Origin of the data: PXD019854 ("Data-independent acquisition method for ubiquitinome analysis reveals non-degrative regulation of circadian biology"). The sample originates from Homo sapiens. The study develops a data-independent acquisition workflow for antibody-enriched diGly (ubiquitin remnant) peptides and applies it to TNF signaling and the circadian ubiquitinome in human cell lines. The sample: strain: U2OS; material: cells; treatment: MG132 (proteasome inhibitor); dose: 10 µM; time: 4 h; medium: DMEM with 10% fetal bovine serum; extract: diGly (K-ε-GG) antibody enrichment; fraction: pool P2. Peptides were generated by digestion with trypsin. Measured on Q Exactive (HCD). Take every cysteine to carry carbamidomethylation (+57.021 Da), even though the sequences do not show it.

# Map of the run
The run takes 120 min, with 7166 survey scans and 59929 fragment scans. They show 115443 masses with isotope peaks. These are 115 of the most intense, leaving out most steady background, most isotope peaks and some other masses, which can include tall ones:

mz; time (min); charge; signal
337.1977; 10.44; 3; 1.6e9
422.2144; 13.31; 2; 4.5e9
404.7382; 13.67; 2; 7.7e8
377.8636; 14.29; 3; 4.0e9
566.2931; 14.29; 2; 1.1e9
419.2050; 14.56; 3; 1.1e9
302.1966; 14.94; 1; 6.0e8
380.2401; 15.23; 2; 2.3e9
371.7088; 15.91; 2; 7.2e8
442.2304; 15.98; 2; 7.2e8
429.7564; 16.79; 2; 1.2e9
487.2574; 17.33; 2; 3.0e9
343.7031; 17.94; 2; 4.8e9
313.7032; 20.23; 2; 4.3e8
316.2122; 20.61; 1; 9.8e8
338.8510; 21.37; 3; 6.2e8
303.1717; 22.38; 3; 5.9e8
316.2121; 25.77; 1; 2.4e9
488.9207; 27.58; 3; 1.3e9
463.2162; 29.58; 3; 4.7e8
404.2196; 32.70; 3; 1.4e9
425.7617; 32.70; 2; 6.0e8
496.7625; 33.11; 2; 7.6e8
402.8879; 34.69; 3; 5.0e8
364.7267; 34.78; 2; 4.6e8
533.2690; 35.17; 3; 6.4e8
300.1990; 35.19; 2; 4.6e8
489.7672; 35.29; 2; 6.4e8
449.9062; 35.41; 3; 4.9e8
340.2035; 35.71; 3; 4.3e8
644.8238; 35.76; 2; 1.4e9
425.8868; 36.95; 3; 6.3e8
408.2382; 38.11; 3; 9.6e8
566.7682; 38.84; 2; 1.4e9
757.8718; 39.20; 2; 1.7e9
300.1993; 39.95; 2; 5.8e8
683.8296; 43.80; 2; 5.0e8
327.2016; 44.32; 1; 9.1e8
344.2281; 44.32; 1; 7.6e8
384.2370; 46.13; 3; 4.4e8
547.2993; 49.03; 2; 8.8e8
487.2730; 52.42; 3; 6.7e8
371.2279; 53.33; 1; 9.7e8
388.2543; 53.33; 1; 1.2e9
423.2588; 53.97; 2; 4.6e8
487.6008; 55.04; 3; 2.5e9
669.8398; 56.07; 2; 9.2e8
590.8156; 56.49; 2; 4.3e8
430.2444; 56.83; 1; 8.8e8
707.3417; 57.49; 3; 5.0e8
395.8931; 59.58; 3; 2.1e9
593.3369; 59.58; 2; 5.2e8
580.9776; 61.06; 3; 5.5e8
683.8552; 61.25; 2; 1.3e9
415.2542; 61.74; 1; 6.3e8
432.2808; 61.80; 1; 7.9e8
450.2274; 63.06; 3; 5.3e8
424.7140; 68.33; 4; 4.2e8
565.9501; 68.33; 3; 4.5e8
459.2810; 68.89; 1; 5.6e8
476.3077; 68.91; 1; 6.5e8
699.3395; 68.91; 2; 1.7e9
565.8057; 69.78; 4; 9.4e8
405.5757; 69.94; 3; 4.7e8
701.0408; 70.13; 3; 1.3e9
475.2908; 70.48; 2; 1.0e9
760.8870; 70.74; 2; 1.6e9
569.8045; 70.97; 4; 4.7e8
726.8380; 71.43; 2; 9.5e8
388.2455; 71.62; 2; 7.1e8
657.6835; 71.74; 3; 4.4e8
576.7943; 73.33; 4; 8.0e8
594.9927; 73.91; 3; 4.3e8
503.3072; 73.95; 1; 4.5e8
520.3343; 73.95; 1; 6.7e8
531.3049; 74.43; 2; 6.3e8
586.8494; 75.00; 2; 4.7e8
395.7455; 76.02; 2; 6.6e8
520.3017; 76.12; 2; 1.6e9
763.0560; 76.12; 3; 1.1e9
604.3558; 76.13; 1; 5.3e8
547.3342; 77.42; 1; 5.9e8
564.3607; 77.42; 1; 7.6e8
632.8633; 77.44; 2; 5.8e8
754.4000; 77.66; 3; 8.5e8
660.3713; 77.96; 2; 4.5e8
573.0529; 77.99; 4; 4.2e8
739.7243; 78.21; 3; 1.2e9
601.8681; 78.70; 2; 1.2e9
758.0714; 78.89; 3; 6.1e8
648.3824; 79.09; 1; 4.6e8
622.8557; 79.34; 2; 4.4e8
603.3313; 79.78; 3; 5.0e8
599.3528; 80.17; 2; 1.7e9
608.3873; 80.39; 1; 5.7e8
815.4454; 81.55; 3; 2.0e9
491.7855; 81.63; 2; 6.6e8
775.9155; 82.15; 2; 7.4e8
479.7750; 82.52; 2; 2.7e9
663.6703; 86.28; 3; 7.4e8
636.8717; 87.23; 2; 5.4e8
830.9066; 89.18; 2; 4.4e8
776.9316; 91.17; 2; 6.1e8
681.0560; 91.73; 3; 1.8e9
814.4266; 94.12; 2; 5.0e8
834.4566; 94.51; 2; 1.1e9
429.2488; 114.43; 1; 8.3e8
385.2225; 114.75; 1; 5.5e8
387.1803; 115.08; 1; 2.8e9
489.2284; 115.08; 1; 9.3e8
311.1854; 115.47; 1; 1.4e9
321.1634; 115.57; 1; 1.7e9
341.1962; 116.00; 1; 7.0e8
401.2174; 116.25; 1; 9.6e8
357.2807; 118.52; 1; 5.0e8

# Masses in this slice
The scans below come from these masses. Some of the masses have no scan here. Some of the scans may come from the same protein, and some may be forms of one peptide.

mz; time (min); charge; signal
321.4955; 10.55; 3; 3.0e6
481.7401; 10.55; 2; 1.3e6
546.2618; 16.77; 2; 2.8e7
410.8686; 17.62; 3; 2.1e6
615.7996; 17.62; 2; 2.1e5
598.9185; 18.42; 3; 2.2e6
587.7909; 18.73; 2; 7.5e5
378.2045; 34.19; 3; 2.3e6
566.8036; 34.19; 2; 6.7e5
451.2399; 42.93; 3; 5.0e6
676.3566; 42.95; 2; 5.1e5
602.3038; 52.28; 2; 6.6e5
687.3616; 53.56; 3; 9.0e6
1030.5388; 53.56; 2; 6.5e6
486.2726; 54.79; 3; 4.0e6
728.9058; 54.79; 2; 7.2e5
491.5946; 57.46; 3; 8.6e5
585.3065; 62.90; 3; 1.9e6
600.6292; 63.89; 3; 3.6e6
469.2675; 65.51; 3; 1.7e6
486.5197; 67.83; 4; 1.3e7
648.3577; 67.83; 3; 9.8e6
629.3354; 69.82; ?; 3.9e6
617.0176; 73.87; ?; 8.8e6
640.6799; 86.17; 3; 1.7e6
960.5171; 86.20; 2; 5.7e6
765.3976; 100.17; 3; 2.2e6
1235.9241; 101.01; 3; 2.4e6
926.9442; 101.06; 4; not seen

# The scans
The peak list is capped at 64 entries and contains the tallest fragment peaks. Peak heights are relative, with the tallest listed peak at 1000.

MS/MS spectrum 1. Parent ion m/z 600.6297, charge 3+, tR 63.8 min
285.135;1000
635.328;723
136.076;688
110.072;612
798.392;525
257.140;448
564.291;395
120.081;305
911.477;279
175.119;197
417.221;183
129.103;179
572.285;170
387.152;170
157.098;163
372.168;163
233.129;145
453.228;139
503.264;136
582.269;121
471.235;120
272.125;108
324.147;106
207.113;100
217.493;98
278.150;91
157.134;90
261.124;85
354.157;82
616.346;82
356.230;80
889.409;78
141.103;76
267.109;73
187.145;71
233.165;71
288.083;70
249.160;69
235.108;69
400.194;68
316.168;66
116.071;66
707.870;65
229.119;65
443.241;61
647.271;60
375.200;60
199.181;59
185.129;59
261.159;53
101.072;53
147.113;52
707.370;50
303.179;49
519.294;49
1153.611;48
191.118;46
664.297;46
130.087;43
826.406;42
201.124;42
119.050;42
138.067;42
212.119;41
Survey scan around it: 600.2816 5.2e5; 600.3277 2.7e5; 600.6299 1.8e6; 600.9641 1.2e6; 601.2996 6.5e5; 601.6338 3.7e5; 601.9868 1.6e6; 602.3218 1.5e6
Potential peptides:
#1 VGDDPYK[GG]LYAFNQR (prob. 0.99)
Peaks accounted for:
Imm-Q 101.07
Imm-F 120.08
a2 129.10
Imm-Y 136.08
b2 157.10
y1 175.12
internal-YA-CO 207.11
internal-PY-CO 233.13
internal-YA 235.11
internal-PY 261.12
b3 272.13
internal-GDD 288.08
y2 303.18
internal-K[GG]L 356.23
b4 387.15
y3-NH3 400.19
y3 417.22
internal-PYK[GG] 503.26
internal-YK[GG]L 519.29
y4 564.29
internal-PYK[GG]L 616.35
y5 635.33
b6 647.27
y10^2+ 707.37
y10^2+ iso1 707.87
y6 798.39
b7 889.41
y7 911.48
y8 1153.61

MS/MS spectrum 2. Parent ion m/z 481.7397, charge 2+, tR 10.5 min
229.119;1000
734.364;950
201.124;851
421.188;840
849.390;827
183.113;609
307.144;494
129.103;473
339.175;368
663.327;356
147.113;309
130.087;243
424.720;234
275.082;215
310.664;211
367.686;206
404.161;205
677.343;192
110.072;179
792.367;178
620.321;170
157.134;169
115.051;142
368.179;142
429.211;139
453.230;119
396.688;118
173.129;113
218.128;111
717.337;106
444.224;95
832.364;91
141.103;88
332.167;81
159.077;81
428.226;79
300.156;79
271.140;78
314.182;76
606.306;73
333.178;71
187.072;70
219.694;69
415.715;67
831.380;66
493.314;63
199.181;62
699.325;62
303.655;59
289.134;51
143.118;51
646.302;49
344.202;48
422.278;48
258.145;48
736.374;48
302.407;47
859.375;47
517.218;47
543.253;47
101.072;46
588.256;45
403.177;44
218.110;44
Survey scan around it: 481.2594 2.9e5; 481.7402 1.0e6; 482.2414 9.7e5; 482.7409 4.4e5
Potential peptides:
#1 LDAK[GG]NCK (prob. 0.99)
Peaks accounted for:
y1-H2O 129.10
y1-NH3 130.09
y1 147.11
internal-DA-CO 159.08
internal-DA 187.07
a2 201.12
b2 229.12
internal-NC 275.08
y2-H2O 289.13
b3 300.16
y2 307.14
internal-AK[GG] 314.18
y4^2+ 332.17
y5^2+ 367.69
y3-H2O 403.18
y3-NH3 404.16
y3 421.19
internal-AK[GG]N 428.23
internal-DAK[GG] 429.21
internal-K[GG]NC 517.22
internal-DAK[GG]N 543.25
internal-AK[GG]NC 588.26
y4-NH3 646.30
y4 663.33
y5-NH3 717.34
y5 734.36
y6-H2O 831.38
y6-NH3 832.36
y6 849.39

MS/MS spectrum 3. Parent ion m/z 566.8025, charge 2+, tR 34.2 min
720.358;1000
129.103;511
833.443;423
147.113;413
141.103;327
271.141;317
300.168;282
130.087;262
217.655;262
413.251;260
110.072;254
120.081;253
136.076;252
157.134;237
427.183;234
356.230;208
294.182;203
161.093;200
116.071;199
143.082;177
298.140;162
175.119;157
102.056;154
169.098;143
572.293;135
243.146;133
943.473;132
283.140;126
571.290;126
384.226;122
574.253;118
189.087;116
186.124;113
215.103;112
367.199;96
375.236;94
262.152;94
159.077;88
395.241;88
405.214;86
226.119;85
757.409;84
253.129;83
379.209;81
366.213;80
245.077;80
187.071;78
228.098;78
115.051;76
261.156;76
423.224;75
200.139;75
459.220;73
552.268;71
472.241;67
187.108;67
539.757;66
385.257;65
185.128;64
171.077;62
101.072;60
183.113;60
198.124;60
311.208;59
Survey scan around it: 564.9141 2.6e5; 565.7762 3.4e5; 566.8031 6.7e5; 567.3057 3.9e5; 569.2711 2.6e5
Potential peptides:
#1 GK[GG]LPAEEFK (prob. 0.99)
Peaks accounted for:
Imm-E 102.06
Imm-F 120.08
y1-H2O 129.10
y1-NH3 130.09
y1 147.11
b2-NH3 283.14
y2 294.18
internal-PAE 298.14
b2 300.17
a3 385.26
b3-H2O 395.24
y3-H2O 405.21
b3 413.25
y3 423.22
internal-PAEE 427.18
y4 552.27
internal-PAEEF 574.25
y6 720.36
y7 833.44

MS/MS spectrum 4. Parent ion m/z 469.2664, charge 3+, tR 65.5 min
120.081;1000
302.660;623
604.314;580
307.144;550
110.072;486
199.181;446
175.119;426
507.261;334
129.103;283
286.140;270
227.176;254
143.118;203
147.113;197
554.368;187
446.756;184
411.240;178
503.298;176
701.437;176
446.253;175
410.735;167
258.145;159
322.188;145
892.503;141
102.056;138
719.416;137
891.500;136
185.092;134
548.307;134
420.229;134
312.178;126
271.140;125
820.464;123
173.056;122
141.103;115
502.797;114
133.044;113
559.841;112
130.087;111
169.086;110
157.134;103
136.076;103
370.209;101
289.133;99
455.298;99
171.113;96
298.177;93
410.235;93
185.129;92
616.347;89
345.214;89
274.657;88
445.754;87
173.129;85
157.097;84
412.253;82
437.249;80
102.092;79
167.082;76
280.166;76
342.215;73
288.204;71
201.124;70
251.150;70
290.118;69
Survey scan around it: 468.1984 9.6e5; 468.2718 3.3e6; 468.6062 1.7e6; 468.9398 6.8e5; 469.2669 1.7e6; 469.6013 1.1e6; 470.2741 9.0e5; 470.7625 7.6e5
Potential peptides:
#1 IK[GG]VVFTPSICK (prob. 0.99)
Peaks accounted for:
Imm-F 120.08
y1-H2O 129.10
y1-NH3 130.09
Imm-C(cam) 133.04
y1 147.11
internal-PSI-H2O 280.17
internal-TPS 286.14
y2-H2O 289.13
y2-NH3 290.12
internal-PSI 298.18
y5^2+ 302.66
y2 307.14
b5-H2O^2+ 342.22
y3 420.23
b3 455.30
y4 507.26
b4 554.37
y5 604.31
b5 701.44

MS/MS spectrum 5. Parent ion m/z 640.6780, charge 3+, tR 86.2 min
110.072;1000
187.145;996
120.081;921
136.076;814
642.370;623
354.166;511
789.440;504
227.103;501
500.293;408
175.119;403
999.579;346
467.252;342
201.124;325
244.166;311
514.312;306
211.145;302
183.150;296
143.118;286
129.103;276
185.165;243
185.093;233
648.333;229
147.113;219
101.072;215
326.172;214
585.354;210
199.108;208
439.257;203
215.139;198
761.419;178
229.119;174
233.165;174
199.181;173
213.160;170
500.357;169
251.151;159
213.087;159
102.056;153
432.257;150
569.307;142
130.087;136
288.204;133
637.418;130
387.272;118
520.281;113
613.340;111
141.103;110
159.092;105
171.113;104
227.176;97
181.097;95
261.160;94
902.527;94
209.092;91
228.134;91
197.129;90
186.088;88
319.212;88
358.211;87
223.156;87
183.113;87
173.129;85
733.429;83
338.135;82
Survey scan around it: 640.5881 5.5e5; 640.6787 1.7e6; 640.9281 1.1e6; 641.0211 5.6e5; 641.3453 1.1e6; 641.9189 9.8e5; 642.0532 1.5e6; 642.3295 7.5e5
Potential peptides:
#1 [Gln->pyro-Glu]-QEILVEPEPLFGAPK[GG]R (prob. 0.99)
Peaks accounted for:
Imm-Q 101.07
Imm-E 102.06
Imm-F 120.08
y1 175.12
a2 213.09
a3 326.17
b3 354.17
internal-PLF 358.21
a4 439.26
b4 467.25
y8^2+ 500.29
y3 514.31
y4 585.35
y10^2+ 613.34
y5 642.37
y6 789.44
y7 902.53
y8 999.58

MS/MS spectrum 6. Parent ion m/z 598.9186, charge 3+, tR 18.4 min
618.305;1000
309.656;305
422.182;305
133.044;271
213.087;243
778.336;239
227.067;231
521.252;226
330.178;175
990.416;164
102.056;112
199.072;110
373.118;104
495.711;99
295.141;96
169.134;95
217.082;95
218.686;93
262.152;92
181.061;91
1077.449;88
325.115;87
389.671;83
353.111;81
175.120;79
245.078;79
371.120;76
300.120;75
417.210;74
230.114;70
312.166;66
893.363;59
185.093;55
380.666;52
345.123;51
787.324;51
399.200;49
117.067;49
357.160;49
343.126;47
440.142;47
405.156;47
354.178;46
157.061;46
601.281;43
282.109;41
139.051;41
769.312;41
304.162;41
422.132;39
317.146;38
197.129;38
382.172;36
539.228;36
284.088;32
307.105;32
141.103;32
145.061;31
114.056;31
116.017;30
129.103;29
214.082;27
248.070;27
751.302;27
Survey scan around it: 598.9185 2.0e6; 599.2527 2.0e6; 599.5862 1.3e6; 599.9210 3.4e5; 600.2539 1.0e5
Potential peptides:
#1 EDGSSK[GG]SPDCPVCSR (prob. 0.99)
Peaks accounted for:
a1 102.06
internal-GS-CO 117.07
Imm-C(cam) 133.04
internal-GS 145.06
internal-PV-CO 169.13
y1 175.12
internal-SP 185.09
internal-PV 197.13
internal-PD 213.09
a2 217.08
b2-H2O 227.07
b2 245.08
internal-CS 248.07
y2 262.15
internal-SPD-H2O 282.11
b3-H2O 284.09
internal-SPD 300.12
y5^2+ 309.66
internal-SK[GG]-H2O 312.17
internal-SK[GG] 330.18
internal-CPV 357.16
b4-H2O 371.12
internal-PDC 373.12
y6-H2O^2+ 380.67
y6^2+ 389.67
internal-SSK[GG]-H2O 399.20
y3-NH3 405.16
internal-SSK[GG] 417.21
y3 422.18
y8^2+ 495.71
y4 521.25
y9^2+ 539.23
y5-NH3 601.28
y5 618.31
y6 778.34
b7-H2O 787.32
y7 893.36
y8 990.42
y9 1077.45

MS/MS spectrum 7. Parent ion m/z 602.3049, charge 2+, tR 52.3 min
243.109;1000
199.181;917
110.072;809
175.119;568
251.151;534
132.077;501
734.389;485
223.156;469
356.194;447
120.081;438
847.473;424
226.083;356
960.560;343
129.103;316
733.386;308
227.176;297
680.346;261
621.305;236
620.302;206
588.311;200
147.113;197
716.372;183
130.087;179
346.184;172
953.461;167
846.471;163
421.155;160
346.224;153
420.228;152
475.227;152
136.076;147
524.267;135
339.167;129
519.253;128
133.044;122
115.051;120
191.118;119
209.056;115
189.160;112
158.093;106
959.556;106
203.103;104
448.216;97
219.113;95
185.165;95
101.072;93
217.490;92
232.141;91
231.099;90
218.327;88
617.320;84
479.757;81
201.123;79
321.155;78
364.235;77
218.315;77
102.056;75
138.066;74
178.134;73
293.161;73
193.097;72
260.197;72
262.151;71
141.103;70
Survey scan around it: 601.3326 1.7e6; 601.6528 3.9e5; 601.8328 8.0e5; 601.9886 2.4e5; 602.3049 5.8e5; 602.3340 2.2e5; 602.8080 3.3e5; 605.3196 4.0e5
Potential peptides:
#1 HLLCPYCLK (prob. 0.99)
Peaks accounted for:
Imm-H 110.07
y1-H2O 129.10
y1-NH3 130.09
Imm-C(cam) 133.04
Imm-Y 136.08
y1 147.11
a2 223.16
b2 251.15
y2 260.20
b3-H2O 346.22
b3 364.24
y3 420.23
internal-CPY 421.16
b4 524.27
y5 680.35
y7 953.46
Likely also present: NQLILTASADR, 2+, precursor 601.33. Ions: y1 175.12, b2 243.11, b3 356.19, y4 448.22, y5 519.25, y6 620.30, y7 733.39, y8 846.47, y9 959.56

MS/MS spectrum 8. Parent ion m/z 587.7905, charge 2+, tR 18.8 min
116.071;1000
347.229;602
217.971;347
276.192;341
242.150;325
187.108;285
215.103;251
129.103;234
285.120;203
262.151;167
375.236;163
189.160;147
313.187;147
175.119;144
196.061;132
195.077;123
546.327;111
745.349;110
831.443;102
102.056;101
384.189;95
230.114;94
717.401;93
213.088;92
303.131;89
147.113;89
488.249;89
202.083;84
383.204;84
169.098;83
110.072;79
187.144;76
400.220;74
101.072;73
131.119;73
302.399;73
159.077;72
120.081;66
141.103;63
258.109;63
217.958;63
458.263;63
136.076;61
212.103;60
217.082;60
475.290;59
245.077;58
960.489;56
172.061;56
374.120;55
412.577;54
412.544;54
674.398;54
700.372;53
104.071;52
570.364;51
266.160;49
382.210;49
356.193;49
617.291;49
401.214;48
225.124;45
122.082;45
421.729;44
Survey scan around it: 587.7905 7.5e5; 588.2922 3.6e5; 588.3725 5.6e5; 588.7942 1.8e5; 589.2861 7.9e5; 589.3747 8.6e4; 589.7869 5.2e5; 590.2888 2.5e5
Potential peptides:
#1 GTK[GG]SEQLSNP (prob. 0.99)
Peaks accounted for:
Imm-Q 101.07
Imm-E 102.06
y1 116.07
b2 159.08
y2-H2O 212.10
y2-NH3 213.09
y2 230.11
b3-H2O 383.20
b3-NH3 384.19
b3 401.21
b4 488.25
b5 617.29
b6 745.35

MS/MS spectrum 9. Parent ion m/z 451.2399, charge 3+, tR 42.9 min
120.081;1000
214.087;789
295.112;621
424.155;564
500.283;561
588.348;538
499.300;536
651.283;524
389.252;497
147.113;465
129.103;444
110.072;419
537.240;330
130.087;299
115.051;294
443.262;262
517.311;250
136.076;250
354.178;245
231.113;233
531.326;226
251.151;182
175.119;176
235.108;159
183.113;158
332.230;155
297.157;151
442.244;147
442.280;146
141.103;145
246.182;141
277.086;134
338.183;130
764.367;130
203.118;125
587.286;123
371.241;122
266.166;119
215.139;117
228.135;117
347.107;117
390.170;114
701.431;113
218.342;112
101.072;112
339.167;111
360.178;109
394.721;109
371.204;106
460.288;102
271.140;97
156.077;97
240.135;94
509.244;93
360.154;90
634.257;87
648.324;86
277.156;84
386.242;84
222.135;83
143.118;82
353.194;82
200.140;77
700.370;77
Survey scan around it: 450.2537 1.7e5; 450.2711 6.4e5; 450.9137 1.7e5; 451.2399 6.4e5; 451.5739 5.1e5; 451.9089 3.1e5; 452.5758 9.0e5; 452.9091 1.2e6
Potential peptides:
#1 FM[Oxidation]ELNLAQK[GG]K (prob. 0.99)
Peaks accounted for:
Imm-Q 101.07
Imm-F 120.08
y1-H2O 129.10
y1-NH3 130.09
y1 147.11
internal-LN-CO 200.14
internal-LN 228.14
b2-CH4SO 231.11
internal-M[Oxidation]E 277.09
b2 295.11
b3-CH4SO 360.15
internal-QK[GG] 371.20
y2-H2O 371.24
y2 389.25
internal-M[Oxidation]EL 390.17
b3 424.16
internal-AQK[GG] 442.24
y3-H2O 499.30
y3-NH3 500.28
a4 509.24
y3 517.31
b4 537.24
b5-CH4SO 587.29
y4 588.35
b5-NH3 634.26
b5 651.28
b6-CH4SO 700.37
y5 701.43
b6 764.37

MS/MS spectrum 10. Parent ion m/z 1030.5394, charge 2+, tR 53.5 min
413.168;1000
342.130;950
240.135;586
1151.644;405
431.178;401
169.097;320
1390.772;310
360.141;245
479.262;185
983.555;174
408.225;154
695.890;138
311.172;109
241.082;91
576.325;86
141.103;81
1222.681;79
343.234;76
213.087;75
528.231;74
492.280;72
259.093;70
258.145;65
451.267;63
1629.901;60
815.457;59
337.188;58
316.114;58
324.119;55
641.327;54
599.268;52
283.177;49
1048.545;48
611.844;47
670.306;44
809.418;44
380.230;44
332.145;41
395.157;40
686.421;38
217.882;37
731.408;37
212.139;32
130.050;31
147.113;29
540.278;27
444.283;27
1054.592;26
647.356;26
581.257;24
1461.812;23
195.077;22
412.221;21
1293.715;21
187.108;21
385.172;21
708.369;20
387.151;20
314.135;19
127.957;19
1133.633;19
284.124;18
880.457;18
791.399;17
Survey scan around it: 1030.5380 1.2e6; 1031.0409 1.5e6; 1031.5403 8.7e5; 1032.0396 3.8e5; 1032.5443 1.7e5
Potential peptides:
#1 [Acetyl]-SETAPAAPAAPAPAEK[GG]TPVK (prob. 0.99)
Peaks accounted for:
b1 130.05
internal-AP-CO 141.10
y1 147.11
internal-AP 169.10
internal-APA 240.14
b2-H2O 241.08
b2 259.09
internal-APAA 311.17
a3 332.15
internal-PAAP 337.19
b3-H2O 342.13
y3 343.23
b3 360.14
internal-PAAPA 408.23
b4-H2O 413.17
b4 431.18
y4 444.28
internal-PAAPAA 479.26
b5 528.23
internal-PAEK[GG] 540.28
y10^2+ 576.33
b6-H2O 581.26
b6 599.27
y11^2+ 611.84
internal-PAEK[GG]T 641.33
b7 670.31
y5 686.42
y13^2+ 695.89
internal-PAPAEK[GG] 708.37
y14^2+ 731.41
y6 815.46
y8 983.56
y9 1054.59
y10-H2O 1133.63
y10 1151.64
y11 1222.68
y12 1293.72
y13 1390.77
y14 1461.81
y16 1629.90

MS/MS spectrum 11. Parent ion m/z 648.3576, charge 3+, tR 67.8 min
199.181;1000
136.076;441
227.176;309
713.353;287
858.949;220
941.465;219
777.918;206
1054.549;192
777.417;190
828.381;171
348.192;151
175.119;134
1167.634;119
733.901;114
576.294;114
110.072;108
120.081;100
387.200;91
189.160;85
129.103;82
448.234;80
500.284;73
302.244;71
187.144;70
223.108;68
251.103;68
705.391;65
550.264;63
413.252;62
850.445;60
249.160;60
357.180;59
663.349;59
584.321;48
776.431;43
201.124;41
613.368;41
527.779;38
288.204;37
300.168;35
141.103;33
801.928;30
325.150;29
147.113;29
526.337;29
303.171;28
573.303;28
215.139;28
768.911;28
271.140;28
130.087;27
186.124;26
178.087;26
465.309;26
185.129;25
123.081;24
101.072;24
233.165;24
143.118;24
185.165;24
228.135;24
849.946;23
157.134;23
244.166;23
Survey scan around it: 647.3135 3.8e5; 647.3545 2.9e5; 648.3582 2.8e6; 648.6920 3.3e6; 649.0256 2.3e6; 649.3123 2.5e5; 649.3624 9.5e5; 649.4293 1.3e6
Potential peptides:
#1 LIYSGK[GG]LLLDHQCLR (prob. 0.99)
Peaks accounted for:
Imm-Q 101.07
Imm-H 110.07
Imm-Y 136.08
y1 175.12
a2 199.18
internal-YS-CO 223.11
b2 227.18
internal-YS 251.10
y2 288.20
internal-GK[GG] 300.17
y5^2+ 357.18
internal-SGK[GG] 387.20
internal-GK[GG]L 413.25
y3 448.23
internal-SGK[GG]L 500.28
internal-GK[GG]LL 526.34
y8^2+ 527.78
internal-YSGK[GG] 550.26
y4 576.29
y9^2+ 584.32
y10^2+ 705.39
y5 713.35
y11^2+ 733.90
y12-NH3^2+ 768.91
b6 776.43
y12^2+ 777.42
y12^2+ iso1 777.92
y6 828.38
y13-H2O^2+ 849.95
y13^2+ 858.95
y7 941.47
y8 1054.55
y9 1167.63

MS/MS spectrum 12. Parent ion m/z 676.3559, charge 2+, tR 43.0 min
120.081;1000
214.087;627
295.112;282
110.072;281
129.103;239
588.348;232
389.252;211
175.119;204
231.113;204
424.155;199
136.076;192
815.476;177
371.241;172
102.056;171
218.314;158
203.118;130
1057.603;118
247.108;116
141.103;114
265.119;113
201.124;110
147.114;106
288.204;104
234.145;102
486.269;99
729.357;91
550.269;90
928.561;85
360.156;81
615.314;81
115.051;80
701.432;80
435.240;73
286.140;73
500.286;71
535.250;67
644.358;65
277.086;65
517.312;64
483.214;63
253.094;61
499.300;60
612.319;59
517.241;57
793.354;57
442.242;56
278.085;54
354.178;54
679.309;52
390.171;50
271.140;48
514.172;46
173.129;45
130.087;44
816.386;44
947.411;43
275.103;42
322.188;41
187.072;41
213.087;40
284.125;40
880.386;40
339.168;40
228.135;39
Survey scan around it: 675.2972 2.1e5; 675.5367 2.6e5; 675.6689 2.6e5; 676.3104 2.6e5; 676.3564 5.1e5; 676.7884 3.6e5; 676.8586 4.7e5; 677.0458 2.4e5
Same neutral mass as scan 9, in a different charge state and at about the same time. Recurring here: that scan's b2, b3, y1, y2, y3, y4 and y5.
Potential peptides:
#1 FM[Oxidation]ELNLAQK[GG]K (prob. 0.99)
Peaks accounted for:
Imm-E 102.06
Imm-F 120.08
y1-H2O 129.10
y1-NH3 130.09
y1 147.11
b2-CH4SO 231.11
b2 295.11
b3-CH4SO 360.16
y2-H2O 371.24
y2 389.25
internal-M[Oxidation]EL 390.17
b3 424.16
internal-AQK[GG] 442.24
y3-H2O 499.30
y3-NH3 500.29
y3 517.31
y4 588.35
precursor-CH4SO^2+ 644.36
y5 701.43
y6 815.48
y7 928.56
y8 1057.60

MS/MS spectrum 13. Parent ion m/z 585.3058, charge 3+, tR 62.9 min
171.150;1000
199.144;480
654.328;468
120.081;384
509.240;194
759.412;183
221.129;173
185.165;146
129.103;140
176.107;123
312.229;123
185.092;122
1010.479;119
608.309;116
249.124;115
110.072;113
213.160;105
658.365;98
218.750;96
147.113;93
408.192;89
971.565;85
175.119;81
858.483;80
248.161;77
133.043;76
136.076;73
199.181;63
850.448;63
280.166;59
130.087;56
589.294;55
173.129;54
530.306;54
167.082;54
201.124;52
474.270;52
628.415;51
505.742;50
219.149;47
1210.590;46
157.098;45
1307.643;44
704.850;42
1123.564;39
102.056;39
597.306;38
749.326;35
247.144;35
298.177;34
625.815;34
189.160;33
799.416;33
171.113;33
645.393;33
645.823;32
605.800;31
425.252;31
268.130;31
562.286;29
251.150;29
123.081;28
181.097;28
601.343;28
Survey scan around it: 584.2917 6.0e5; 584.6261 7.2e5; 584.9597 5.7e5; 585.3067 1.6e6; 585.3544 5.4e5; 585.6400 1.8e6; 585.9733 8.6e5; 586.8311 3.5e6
Potential peptides:
#1 VVFTPSICK[GG]VTCTK (prob. 0.99)
Peaks accounted for:
Imm-F 120.08
y1-H2O 129.10
y1-NH3 130.09
Imm-C(cam) 133.04
y1 147.11
internal-PS-CO 157.10
internal-PS-H2O 167.08
a2 171.15
internal-SI-CO 173.13
internal-PS 185.09
b2 199.14
internal-SI 201.12
internal-VF-CO 219.15
internal-FT-CO 221.13
internal-VF 247.14
y2 248.16
internal-FT 249.12
internal-PSI-H2O 280.17
internal-PSI 298.18
y3 408.19
y7^2+ 505.74
y4 509.24
y8^2+ 562.29
y9^2+ 605.80
y5 608.31
y10^2+ 654.33
y11^2+ 704.85
internal-PSICK[GG]V 799.42
y6 850.45
y7 1010.48
y8 1123.56
y9 1210.59
y10 1307.64

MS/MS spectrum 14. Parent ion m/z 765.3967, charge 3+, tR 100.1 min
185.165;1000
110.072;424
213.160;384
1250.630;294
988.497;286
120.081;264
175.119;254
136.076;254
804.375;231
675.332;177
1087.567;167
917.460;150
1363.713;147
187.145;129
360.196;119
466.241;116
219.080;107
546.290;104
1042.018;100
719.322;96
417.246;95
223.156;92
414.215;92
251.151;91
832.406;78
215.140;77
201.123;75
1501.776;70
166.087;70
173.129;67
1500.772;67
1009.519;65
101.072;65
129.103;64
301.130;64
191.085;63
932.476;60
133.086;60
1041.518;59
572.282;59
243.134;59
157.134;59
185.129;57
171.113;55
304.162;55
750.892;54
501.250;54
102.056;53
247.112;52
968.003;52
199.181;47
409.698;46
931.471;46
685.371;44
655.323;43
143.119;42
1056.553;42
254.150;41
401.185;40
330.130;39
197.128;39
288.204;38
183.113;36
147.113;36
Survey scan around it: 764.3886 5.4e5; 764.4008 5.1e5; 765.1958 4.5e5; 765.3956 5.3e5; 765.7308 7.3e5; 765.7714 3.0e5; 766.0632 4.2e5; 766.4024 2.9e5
Potential peptides:
#1 LVM[Oxidation]ASLYHIYVALEEEIER (prob. 0.99)
Peaks accounted for:
Imm-E 102.06
Imm-H 110.07
Imm-Y 136.08
internal-VA-CO 143.12
internal-AL-CO 157.13
internal-VA 171.11
internal-SL-CO 173.13
y1 175.12
internal-SL-H2O 183.11
internal-AL 185.13
a2 185.17
internal-M[Oxidation]A-CO 191.09
internal-SL 201.12
b2 213.16
internal-LE-CO 215.14
internal-M[Oxidation]A 219.08
internal-HI-CO 223.16
internal-LE 243.13
internal-VM[Oxidation] 247.11
internal-HI 251.15
internal-YH 301.13
y2 304.16
b3 360.20
internal-LYH 414.22
y3 417.25
b8^2+ 466.24
internal-SLYH 501.25
y4 546.29
y5 675.33
y12^2+ 750.89
y6 804.38
y7 917.46
b8 931.47
y15^2+ 932.48
y16^2+ 968.00
y8 988.50
y17-CH4SO^2+ 1009.52
y17^2+ 1041.52
y17^2+ iso1 1042.02
y9 1087.57
y10 1250.63
y11 1363.71
y12 1500.77
y12 iso1 1501.78

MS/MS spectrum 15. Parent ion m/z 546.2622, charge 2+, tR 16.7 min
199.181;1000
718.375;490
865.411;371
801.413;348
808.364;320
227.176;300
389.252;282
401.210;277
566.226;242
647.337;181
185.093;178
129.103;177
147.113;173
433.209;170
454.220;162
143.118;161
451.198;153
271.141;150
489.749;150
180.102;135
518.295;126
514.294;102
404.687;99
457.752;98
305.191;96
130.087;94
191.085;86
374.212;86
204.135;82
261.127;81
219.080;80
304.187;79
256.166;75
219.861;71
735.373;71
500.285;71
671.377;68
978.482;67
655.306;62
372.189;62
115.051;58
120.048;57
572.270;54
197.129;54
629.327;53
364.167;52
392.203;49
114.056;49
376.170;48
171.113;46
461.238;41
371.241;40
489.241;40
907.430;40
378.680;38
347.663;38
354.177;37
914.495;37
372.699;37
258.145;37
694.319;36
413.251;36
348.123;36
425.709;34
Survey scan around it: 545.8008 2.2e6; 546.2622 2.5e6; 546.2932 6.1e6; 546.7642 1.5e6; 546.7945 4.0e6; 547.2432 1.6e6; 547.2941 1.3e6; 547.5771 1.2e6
Potential peptides:
#1 [Acetyl]-AAVK[GG]DSCGK (prob. 0.99)
Peaks accounted for:
b1 114.06
y1-H2O 129.10
y1-NH3 130.09
y1 147.11
b2 185.09
y2 204.14
a3 256.17
y3 364.17
y6^2+ 404.69
internal-AVK[GG] 413.25
y4 451.20
y7^2+ 454.22
y5 566.23
y6 808.36
y7 907.43

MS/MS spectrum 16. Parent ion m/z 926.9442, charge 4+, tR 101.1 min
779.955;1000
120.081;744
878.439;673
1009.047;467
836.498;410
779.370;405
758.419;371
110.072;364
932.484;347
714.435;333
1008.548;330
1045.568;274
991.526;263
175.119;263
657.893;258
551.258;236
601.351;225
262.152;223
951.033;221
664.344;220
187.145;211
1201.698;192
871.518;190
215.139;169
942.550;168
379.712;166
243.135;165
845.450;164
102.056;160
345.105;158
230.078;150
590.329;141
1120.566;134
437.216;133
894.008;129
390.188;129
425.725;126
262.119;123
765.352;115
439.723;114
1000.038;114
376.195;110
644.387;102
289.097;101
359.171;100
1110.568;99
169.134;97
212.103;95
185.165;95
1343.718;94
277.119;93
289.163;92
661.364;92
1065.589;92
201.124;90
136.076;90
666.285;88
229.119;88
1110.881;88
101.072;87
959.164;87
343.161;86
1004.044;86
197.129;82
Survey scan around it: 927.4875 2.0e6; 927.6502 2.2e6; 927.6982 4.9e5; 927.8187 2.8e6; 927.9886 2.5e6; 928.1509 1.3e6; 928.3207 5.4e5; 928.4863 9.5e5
Potential peptides:
#1 FNVGEDCPVFDGLFEFCQLSTGGSVAGAVK[GG]LNR (prob. 0.60)
#2 another sequence or form (prob. 0.40)
Peaks accounted for:
Imm-Q 101.07
Imm-E 102.06
Imm-F 120.08
y1 175.12
b2 262.12
y2 289.16
y4 644.39
y7 871.52
y8 942.55

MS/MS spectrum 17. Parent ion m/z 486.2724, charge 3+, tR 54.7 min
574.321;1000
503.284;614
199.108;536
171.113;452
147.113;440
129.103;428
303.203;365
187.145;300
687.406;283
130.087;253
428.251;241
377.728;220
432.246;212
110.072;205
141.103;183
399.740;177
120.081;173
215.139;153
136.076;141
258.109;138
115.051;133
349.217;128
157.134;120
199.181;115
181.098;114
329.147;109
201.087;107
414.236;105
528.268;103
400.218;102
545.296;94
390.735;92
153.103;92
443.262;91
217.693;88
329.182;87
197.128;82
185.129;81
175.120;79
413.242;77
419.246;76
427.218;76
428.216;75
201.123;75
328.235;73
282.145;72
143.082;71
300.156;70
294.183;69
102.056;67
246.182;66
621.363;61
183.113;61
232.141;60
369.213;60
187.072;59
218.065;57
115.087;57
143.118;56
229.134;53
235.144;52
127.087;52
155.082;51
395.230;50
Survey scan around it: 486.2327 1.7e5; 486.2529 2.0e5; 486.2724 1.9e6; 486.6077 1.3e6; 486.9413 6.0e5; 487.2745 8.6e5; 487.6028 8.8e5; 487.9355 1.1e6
Potential peptides:
#1 TPTLDK[GG]LAAEGVK (prob. 0.99)
Peaks accounted for:
Imm-E 102.06
internal-AA-CO 115.09
y1-H2O 129.10
y1-NH3 130.09
internal-AA 143.08
y1 147.11
internal-LA-CO 157.13
a2 171.11
b2-H2O 181.10
internal-LA 185.13
internal-EG 187.07
internal-TL-CO 187.15
internal-TL-H2O 197.13
b2 199.11
internal-AE 201.09
internal-TL 215.14
y2 246.18
internal-AEG 258.11
b3-H2O 282.15
b3 300.16
y3 303.20
internal-AAEG 329.15
b4-H2O 395.23
b4 413.24
y4-H2O 414.24
internal-PTLD 427.22
y4 432.25
y5 503.28
b5 528.27
y6 574.32
y7 687.41

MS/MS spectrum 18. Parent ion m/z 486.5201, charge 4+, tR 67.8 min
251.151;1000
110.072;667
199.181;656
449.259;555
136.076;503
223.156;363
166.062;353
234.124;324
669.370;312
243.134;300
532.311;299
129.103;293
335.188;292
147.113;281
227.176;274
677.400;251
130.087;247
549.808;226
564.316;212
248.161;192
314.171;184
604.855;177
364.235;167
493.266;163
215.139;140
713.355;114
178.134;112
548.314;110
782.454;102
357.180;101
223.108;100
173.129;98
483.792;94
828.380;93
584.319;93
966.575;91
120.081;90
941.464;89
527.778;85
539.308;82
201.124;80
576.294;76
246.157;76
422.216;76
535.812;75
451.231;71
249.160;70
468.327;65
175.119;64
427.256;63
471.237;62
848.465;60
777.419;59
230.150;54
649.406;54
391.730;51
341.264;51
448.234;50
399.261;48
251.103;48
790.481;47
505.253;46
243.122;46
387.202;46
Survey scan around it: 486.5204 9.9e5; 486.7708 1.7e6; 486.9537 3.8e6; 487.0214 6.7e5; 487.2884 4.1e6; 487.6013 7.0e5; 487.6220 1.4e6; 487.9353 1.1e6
The same neutral mass as scan 11, at another charge and at about the same time. Shared peaks include scan 11's y4, y5, y5^2+, y6, y7, y8^2+, y9^2+ and y12^2+.
Potential peptides:
#1 LIYSGK[GG]LLLDHQCLR (prob. 0.99)
Peaks accounted for:
Imm-H 110.07
Imm-Y 136.08
y1 175.12
a2 199.18
b2 227.18
y5^2+ 357.18
internal-SGK[GG] 387.20
y3 448.23
y7^2+ 471.24
y8^2+ 527.78
y4 576.29
y9^2+ 584.32
y5 713.36
y12^2+ 777.42
y6 828.38
y7 941.46

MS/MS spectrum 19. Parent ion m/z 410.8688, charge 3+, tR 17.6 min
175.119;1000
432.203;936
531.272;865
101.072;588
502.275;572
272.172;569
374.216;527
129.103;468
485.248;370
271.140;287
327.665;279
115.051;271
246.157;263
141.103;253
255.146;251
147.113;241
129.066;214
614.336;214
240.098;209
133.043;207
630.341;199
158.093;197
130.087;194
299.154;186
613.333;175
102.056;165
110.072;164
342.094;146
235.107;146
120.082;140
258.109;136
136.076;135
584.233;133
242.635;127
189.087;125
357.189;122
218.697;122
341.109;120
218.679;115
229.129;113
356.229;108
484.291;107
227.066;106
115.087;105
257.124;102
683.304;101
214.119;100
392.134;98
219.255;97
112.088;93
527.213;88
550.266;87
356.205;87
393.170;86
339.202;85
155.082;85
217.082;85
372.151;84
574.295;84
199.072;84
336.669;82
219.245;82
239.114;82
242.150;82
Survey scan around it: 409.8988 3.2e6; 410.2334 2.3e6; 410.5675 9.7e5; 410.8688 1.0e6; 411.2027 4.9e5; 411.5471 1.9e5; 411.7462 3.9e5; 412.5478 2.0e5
Potential peptides:
#1 QDDK[GG]VVCPR (prob. 0.99)
Peaks accounted for:
a1 101.07
Imm-R-NH3 112.09
Imm-C(cam) 133.04
y1-NH3 158.09
y1 175.12
b2-NH3 227.07
y2-NH3 255.15
y2 272.17
b3-H2O 341.11
b3-NH3 342.09
y3 432.20
y7-H2O^2+ 485.25
y4 531.27
b4-NH3 584.23
y5 630.34
b5-NH3 683.30

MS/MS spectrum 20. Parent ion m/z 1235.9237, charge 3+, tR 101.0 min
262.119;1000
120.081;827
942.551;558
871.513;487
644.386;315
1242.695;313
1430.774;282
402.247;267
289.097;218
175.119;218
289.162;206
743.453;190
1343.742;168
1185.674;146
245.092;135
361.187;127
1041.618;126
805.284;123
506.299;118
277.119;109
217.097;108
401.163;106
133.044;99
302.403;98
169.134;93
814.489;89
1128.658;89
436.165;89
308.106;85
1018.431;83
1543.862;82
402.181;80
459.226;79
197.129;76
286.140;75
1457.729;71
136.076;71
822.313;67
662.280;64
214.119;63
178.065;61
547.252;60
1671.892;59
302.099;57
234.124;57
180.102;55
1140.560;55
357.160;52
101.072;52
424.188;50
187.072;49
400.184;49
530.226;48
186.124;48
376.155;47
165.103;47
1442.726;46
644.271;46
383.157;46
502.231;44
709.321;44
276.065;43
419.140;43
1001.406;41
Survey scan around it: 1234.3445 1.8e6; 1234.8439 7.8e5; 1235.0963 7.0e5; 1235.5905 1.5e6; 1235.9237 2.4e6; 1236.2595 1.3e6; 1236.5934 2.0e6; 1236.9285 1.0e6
Potential peptides:
#1 FNVGEDCPVFDGLFEFCQLSTGGSVAGAVK[GG]LNR picked at isotope +1 (prob. 0.98)
Peaks accounted for:
Imm-Q 101.07
Imm-F 120.08
Imm-C(cam) 133.04
internal-PV-CO 169.13
y1 175.12
internal-NV-CO 186.12
internal-GE 187.07
internal-PV 197.13
internal-NV 214.12
a2 234.12
b2-NH3 245.09
b2 262.12
internal-DC 276.07
internal-FE 277.12
internal-VGE 286.14
internal-CQ 289.10
y2 289.16
internal-GED 302.10
internal-FC 308.11
internal-CPV 357.16
b3 361.19
internal-NVGE 400.18
internal-CQL 402.18
y3 402.25
internal-FEF 424.19
internal-FCQ 436.17
internal-PVFD 459.23
b5-NH3 530.23
b5 547.25
b6-H2O 644.27
y4 644.39
b6 662.28
y5 743.45
b7-NH3 805.28
y6 814.49
b7 822.31
y7 871.51
y8 942.55
b9-NH3 1001.41
b9 1018.43
y9 1041.62
y10 1128.66
y11 1185.67
y12 1242.70
y13 1343.74
y14 1430.77
y15 1543.86

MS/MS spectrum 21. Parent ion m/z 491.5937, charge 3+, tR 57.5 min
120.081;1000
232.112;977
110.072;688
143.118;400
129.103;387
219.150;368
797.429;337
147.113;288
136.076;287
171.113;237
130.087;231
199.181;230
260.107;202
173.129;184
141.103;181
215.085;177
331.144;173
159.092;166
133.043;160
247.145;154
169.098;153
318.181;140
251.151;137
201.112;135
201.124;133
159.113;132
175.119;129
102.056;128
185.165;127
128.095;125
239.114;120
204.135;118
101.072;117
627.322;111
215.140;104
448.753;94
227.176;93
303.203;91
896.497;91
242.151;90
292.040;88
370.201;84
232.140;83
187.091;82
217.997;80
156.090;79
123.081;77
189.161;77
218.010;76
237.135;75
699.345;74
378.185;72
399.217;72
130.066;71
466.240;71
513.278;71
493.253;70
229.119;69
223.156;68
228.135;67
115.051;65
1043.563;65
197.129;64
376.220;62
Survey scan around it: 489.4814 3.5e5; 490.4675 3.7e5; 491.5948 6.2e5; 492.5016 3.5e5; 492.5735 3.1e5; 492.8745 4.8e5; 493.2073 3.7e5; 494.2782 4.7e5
Potential peptides:
#1 CVAVFVGINHASAK (prob. 0.99)
Peaks accounted for:
Imm-H 110.07
Imm-F 120.08
y1-H2O 129.10
y1-NH3 130.09
a1 133.04
internal-VA-CO 143.12
y1 147.11
internal-VA 171.11
y2-NH3 201.12
internal-VF-CO 219.15
internal-IN 228.14
a2 232.11
internal-VF 247.15
b2 260.11
internal-AVF 318.18
b3 331.14
y4 376.22
y8^2+ 399.22
y9^2+ 448.75
y5 513.28
y6 627.32
y8 797.43
y9 896.50
y10 1043.56

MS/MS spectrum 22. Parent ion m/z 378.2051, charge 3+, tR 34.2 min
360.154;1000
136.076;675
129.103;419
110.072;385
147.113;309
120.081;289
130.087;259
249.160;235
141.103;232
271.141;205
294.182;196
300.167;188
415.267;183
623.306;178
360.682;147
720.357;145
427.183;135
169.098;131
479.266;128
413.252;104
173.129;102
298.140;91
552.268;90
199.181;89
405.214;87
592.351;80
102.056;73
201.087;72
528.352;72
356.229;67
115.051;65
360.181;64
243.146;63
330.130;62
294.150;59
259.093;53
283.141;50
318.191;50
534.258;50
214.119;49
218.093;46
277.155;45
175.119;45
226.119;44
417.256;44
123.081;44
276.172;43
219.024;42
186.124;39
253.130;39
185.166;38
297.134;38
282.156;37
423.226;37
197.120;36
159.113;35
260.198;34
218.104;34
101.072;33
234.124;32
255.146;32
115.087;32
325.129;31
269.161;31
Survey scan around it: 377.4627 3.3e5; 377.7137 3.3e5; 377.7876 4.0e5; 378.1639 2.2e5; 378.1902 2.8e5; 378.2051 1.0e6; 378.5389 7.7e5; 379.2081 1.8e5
The same neutral mass as scan 3, at another charge and at about the same time. Recurring here: scan 3's b2, b3, y1, y2, y3, y4 and y6.
Potential peptides:
#1 GK[GG]LPAEEFK (prob. 0.99)
Peaks accounted for:
Imm-E 102.06
Imm-F 120.08
y1-H2O 129.10
y1-NH3 130.09
y1 147.11
y2-H2O 276.17
y2-NH3 277.16
b2-H2O 282.16
b2-NH3 283.14
y2 294.18
internal-PAE 298.14
b2 300.17
internal-AEE 330.13
y6^2+ 360.68
y3-H2O 405.21
b3 413.25
y3 423.23
internal-PAEE 427.18
y4-H2O 534.26
y4 552.27
y5 623.31
y6 720.36

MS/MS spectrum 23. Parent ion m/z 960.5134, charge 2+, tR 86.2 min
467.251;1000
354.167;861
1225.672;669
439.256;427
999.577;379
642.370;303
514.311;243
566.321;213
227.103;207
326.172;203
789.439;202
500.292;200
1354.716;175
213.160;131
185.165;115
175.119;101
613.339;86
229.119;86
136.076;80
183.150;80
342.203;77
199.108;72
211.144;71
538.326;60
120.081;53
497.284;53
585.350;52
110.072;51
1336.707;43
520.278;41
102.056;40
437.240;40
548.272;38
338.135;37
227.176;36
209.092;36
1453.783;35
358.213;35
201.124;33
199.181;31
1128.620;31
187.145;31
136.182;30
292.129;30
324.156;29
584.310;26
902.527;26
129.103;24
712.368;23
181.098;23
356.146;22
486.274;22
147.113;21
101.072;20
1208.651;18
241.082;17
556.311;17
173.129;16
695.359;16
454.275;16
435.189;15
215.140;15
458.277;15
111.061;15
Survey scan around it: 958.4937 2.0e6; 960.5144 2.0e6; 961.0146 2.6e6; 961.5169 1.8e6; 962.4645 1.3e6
Same neutral mass as scan 5, in a different charge state and at about the same time. The peaks in common include scan 5's y3, y4, y5, y6, y7, y8, y8^2+ and y10^2+.
Potential peptides:
#1 [Gln->pyro-Glu]-QEILVEPEPLFGAPK[GG]R (prob. 0.99)
Peaks accounted for:
Imm-Q 101.07
Imm-E 102.06
Imm-F 120.08
y1 175.12
internal-PL-CO 183.15
internal-LV-CO 185.17
internal-EP-CO 199.11
internal-IL-CO 199.18
internal-VE-CO 201.12
internal-EP-H2O 209.09
internal-PL 211.14
internal-LV 213.16
internal-EP 227.10
internal-IL 227.18
internal-VE 229.12
b2 241.08
internal-PEP 324.16
a3 326.17
internal-EPE-H2O 338.14
internal-LVE 342.20
b3 354.17
internal-EPE 356.15
internal-PLF 358.21
internal-PEPL 437.24
a4 439.26
b4 467.25
internal-PLFGA 486.27
y3-NH3 497.28
y8^2+ 500.29
y3 514.31
a5 538.33
b5 566.32
internal-PEPLF 584.31
y4 585.35
y10^2+ 613.34
y5 642.37
b6 695.36
y6 789.44
y7 902.53
y8 999.58
y9 1128.62
y10-NH3 1208.65
y10 1225.67
y11-H2O 1336.71
y11 1354.72
y12 1453.78

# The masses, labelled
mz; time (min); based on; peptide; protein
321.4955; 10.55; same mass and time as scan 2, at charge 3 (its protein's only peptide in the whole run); LDAK[GG]NCK; ACTR5 (rests on one peptide)
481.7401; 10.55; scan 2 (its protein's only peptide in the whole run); LDAK[GG]NCK; ACTR5 (rests on one peptide)
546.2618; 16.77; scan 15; [Acetyl]-AAVK[GG]DSCGK; VBP1
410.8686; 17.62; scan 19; QDDK[GG]VVCPR; MAEA
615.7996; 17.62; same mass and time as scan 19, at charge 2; QDDK[GG]VVCPR; MAEA
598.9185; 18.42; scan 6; EDGSSK[GG]SPDCPVCSR; MAEA
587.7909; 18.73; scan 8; GTK[GG]SEQLSNP; HDAC2
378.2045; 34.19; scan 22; GK[GG]LPAEEFK; PNKP
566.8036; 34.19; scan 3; GK[GG]LPAEEFK; PNKP
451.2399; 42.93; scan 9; FM[Oxidation]ELNLAQK[GG]K; VBP1
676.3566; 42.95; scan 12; FM[Oxidation]ELNLAQK[GG]K; VBP1
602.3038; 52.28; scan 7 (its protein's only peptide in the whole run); HLLCPYCLK; POGZ (rests on one peptide)
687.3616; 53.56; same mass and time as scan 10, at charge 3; [Acetyl]-SETAPAAPAAPAPAEK[GG]TPVK; H1-4
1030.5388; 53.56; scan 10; [Acetyl]-SETAPAAPAAPAPAEK[GG]TPVK; H1-4
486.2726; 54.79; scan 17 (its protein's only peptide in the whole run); TPTLDK[GG]LAAEGVK; ARSJ (rests on one peptide)
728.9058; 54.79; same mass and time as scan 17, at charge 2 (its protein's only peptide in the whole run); TPTLDK[GG]LAAEGVK; ARSJ (rests on one peptide)
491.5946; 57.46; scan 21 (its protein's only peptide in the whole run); CVAVFVGINHASAK; INSIG2 (rests on one peptide)
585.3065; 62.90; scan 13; VVFTPSICK[GG]VTCTK; LTBP1
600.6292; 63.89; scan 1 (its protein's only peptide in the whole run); VGDDPYK[GG]LYAFNQR; GALNT14 (rests on one peptide)
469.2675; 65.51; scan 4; IK[GG]VVFTPSICK; LTBP1
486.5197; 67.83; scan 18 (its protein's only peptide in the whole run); LIYSGK[GG]LLLDHQCLR; HERPUD1 (rests on one peptide)
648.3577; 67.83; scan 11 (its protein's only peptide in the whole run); LIYSGK[GG]LLLDHQCLR; HERPUD1 (rests on one peptide)
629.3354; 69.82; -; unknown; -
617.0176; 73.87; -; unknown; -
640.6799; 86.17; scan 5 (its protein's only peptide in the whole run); [Gln->pyro-Glu]-QEILVEPEPLFGAPK[GG]R; UBXN7 (rests on one peptide)
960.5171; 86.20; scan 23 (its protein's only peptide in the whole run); [Gln->pyro-Glu]-QEILVEPEPLFGAPK[GG]R; UBXN7 (rests on one peptide)
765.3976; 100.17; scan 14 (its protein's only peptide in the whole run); LVM[Oxidation]ASLYHIYVALEEEIER; HMOX1 (rests on one peptide)
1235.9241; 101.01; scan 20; FNVGEDCPVFDGLFEFCQLSTGGSVAGAVK[GG]LNR picked at isotope +1; HDAC2
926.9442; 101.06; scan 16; FNVGEDCPVFDGLFEFCQLSTGGSVAGAVK[GG]LNR (uncertain); HDAC2, if the peptide is right

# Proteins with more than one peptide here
- Scans 4 and 13: 2 peptides of Latent-transforming growth factor beta-binding protein 1 (LTBP1, Q14766). These scans cover residues 352-367 of its 1721 residues.
- Scans 6 and 19: 2 peptides of E3 ubiquitin-protein transferase MAEA (MAEA, Q7L5Y9). These scans cover residues 305-319 and 372-380 of its 396 residues.
- Scans 8 and 20: 2 peptides of Histone deacetylase 2 (HDAC2, Q92769). These scans cover residues 95-127 and 479-488 of its 488 residues. Scan 16 may belong here too.
- Scans 9, 12 and 15: 2 peptides of Prefoldin subunit 3 (VBP1, P61758). These scans cover residues 2-10 and 62-71 of its 197 residues.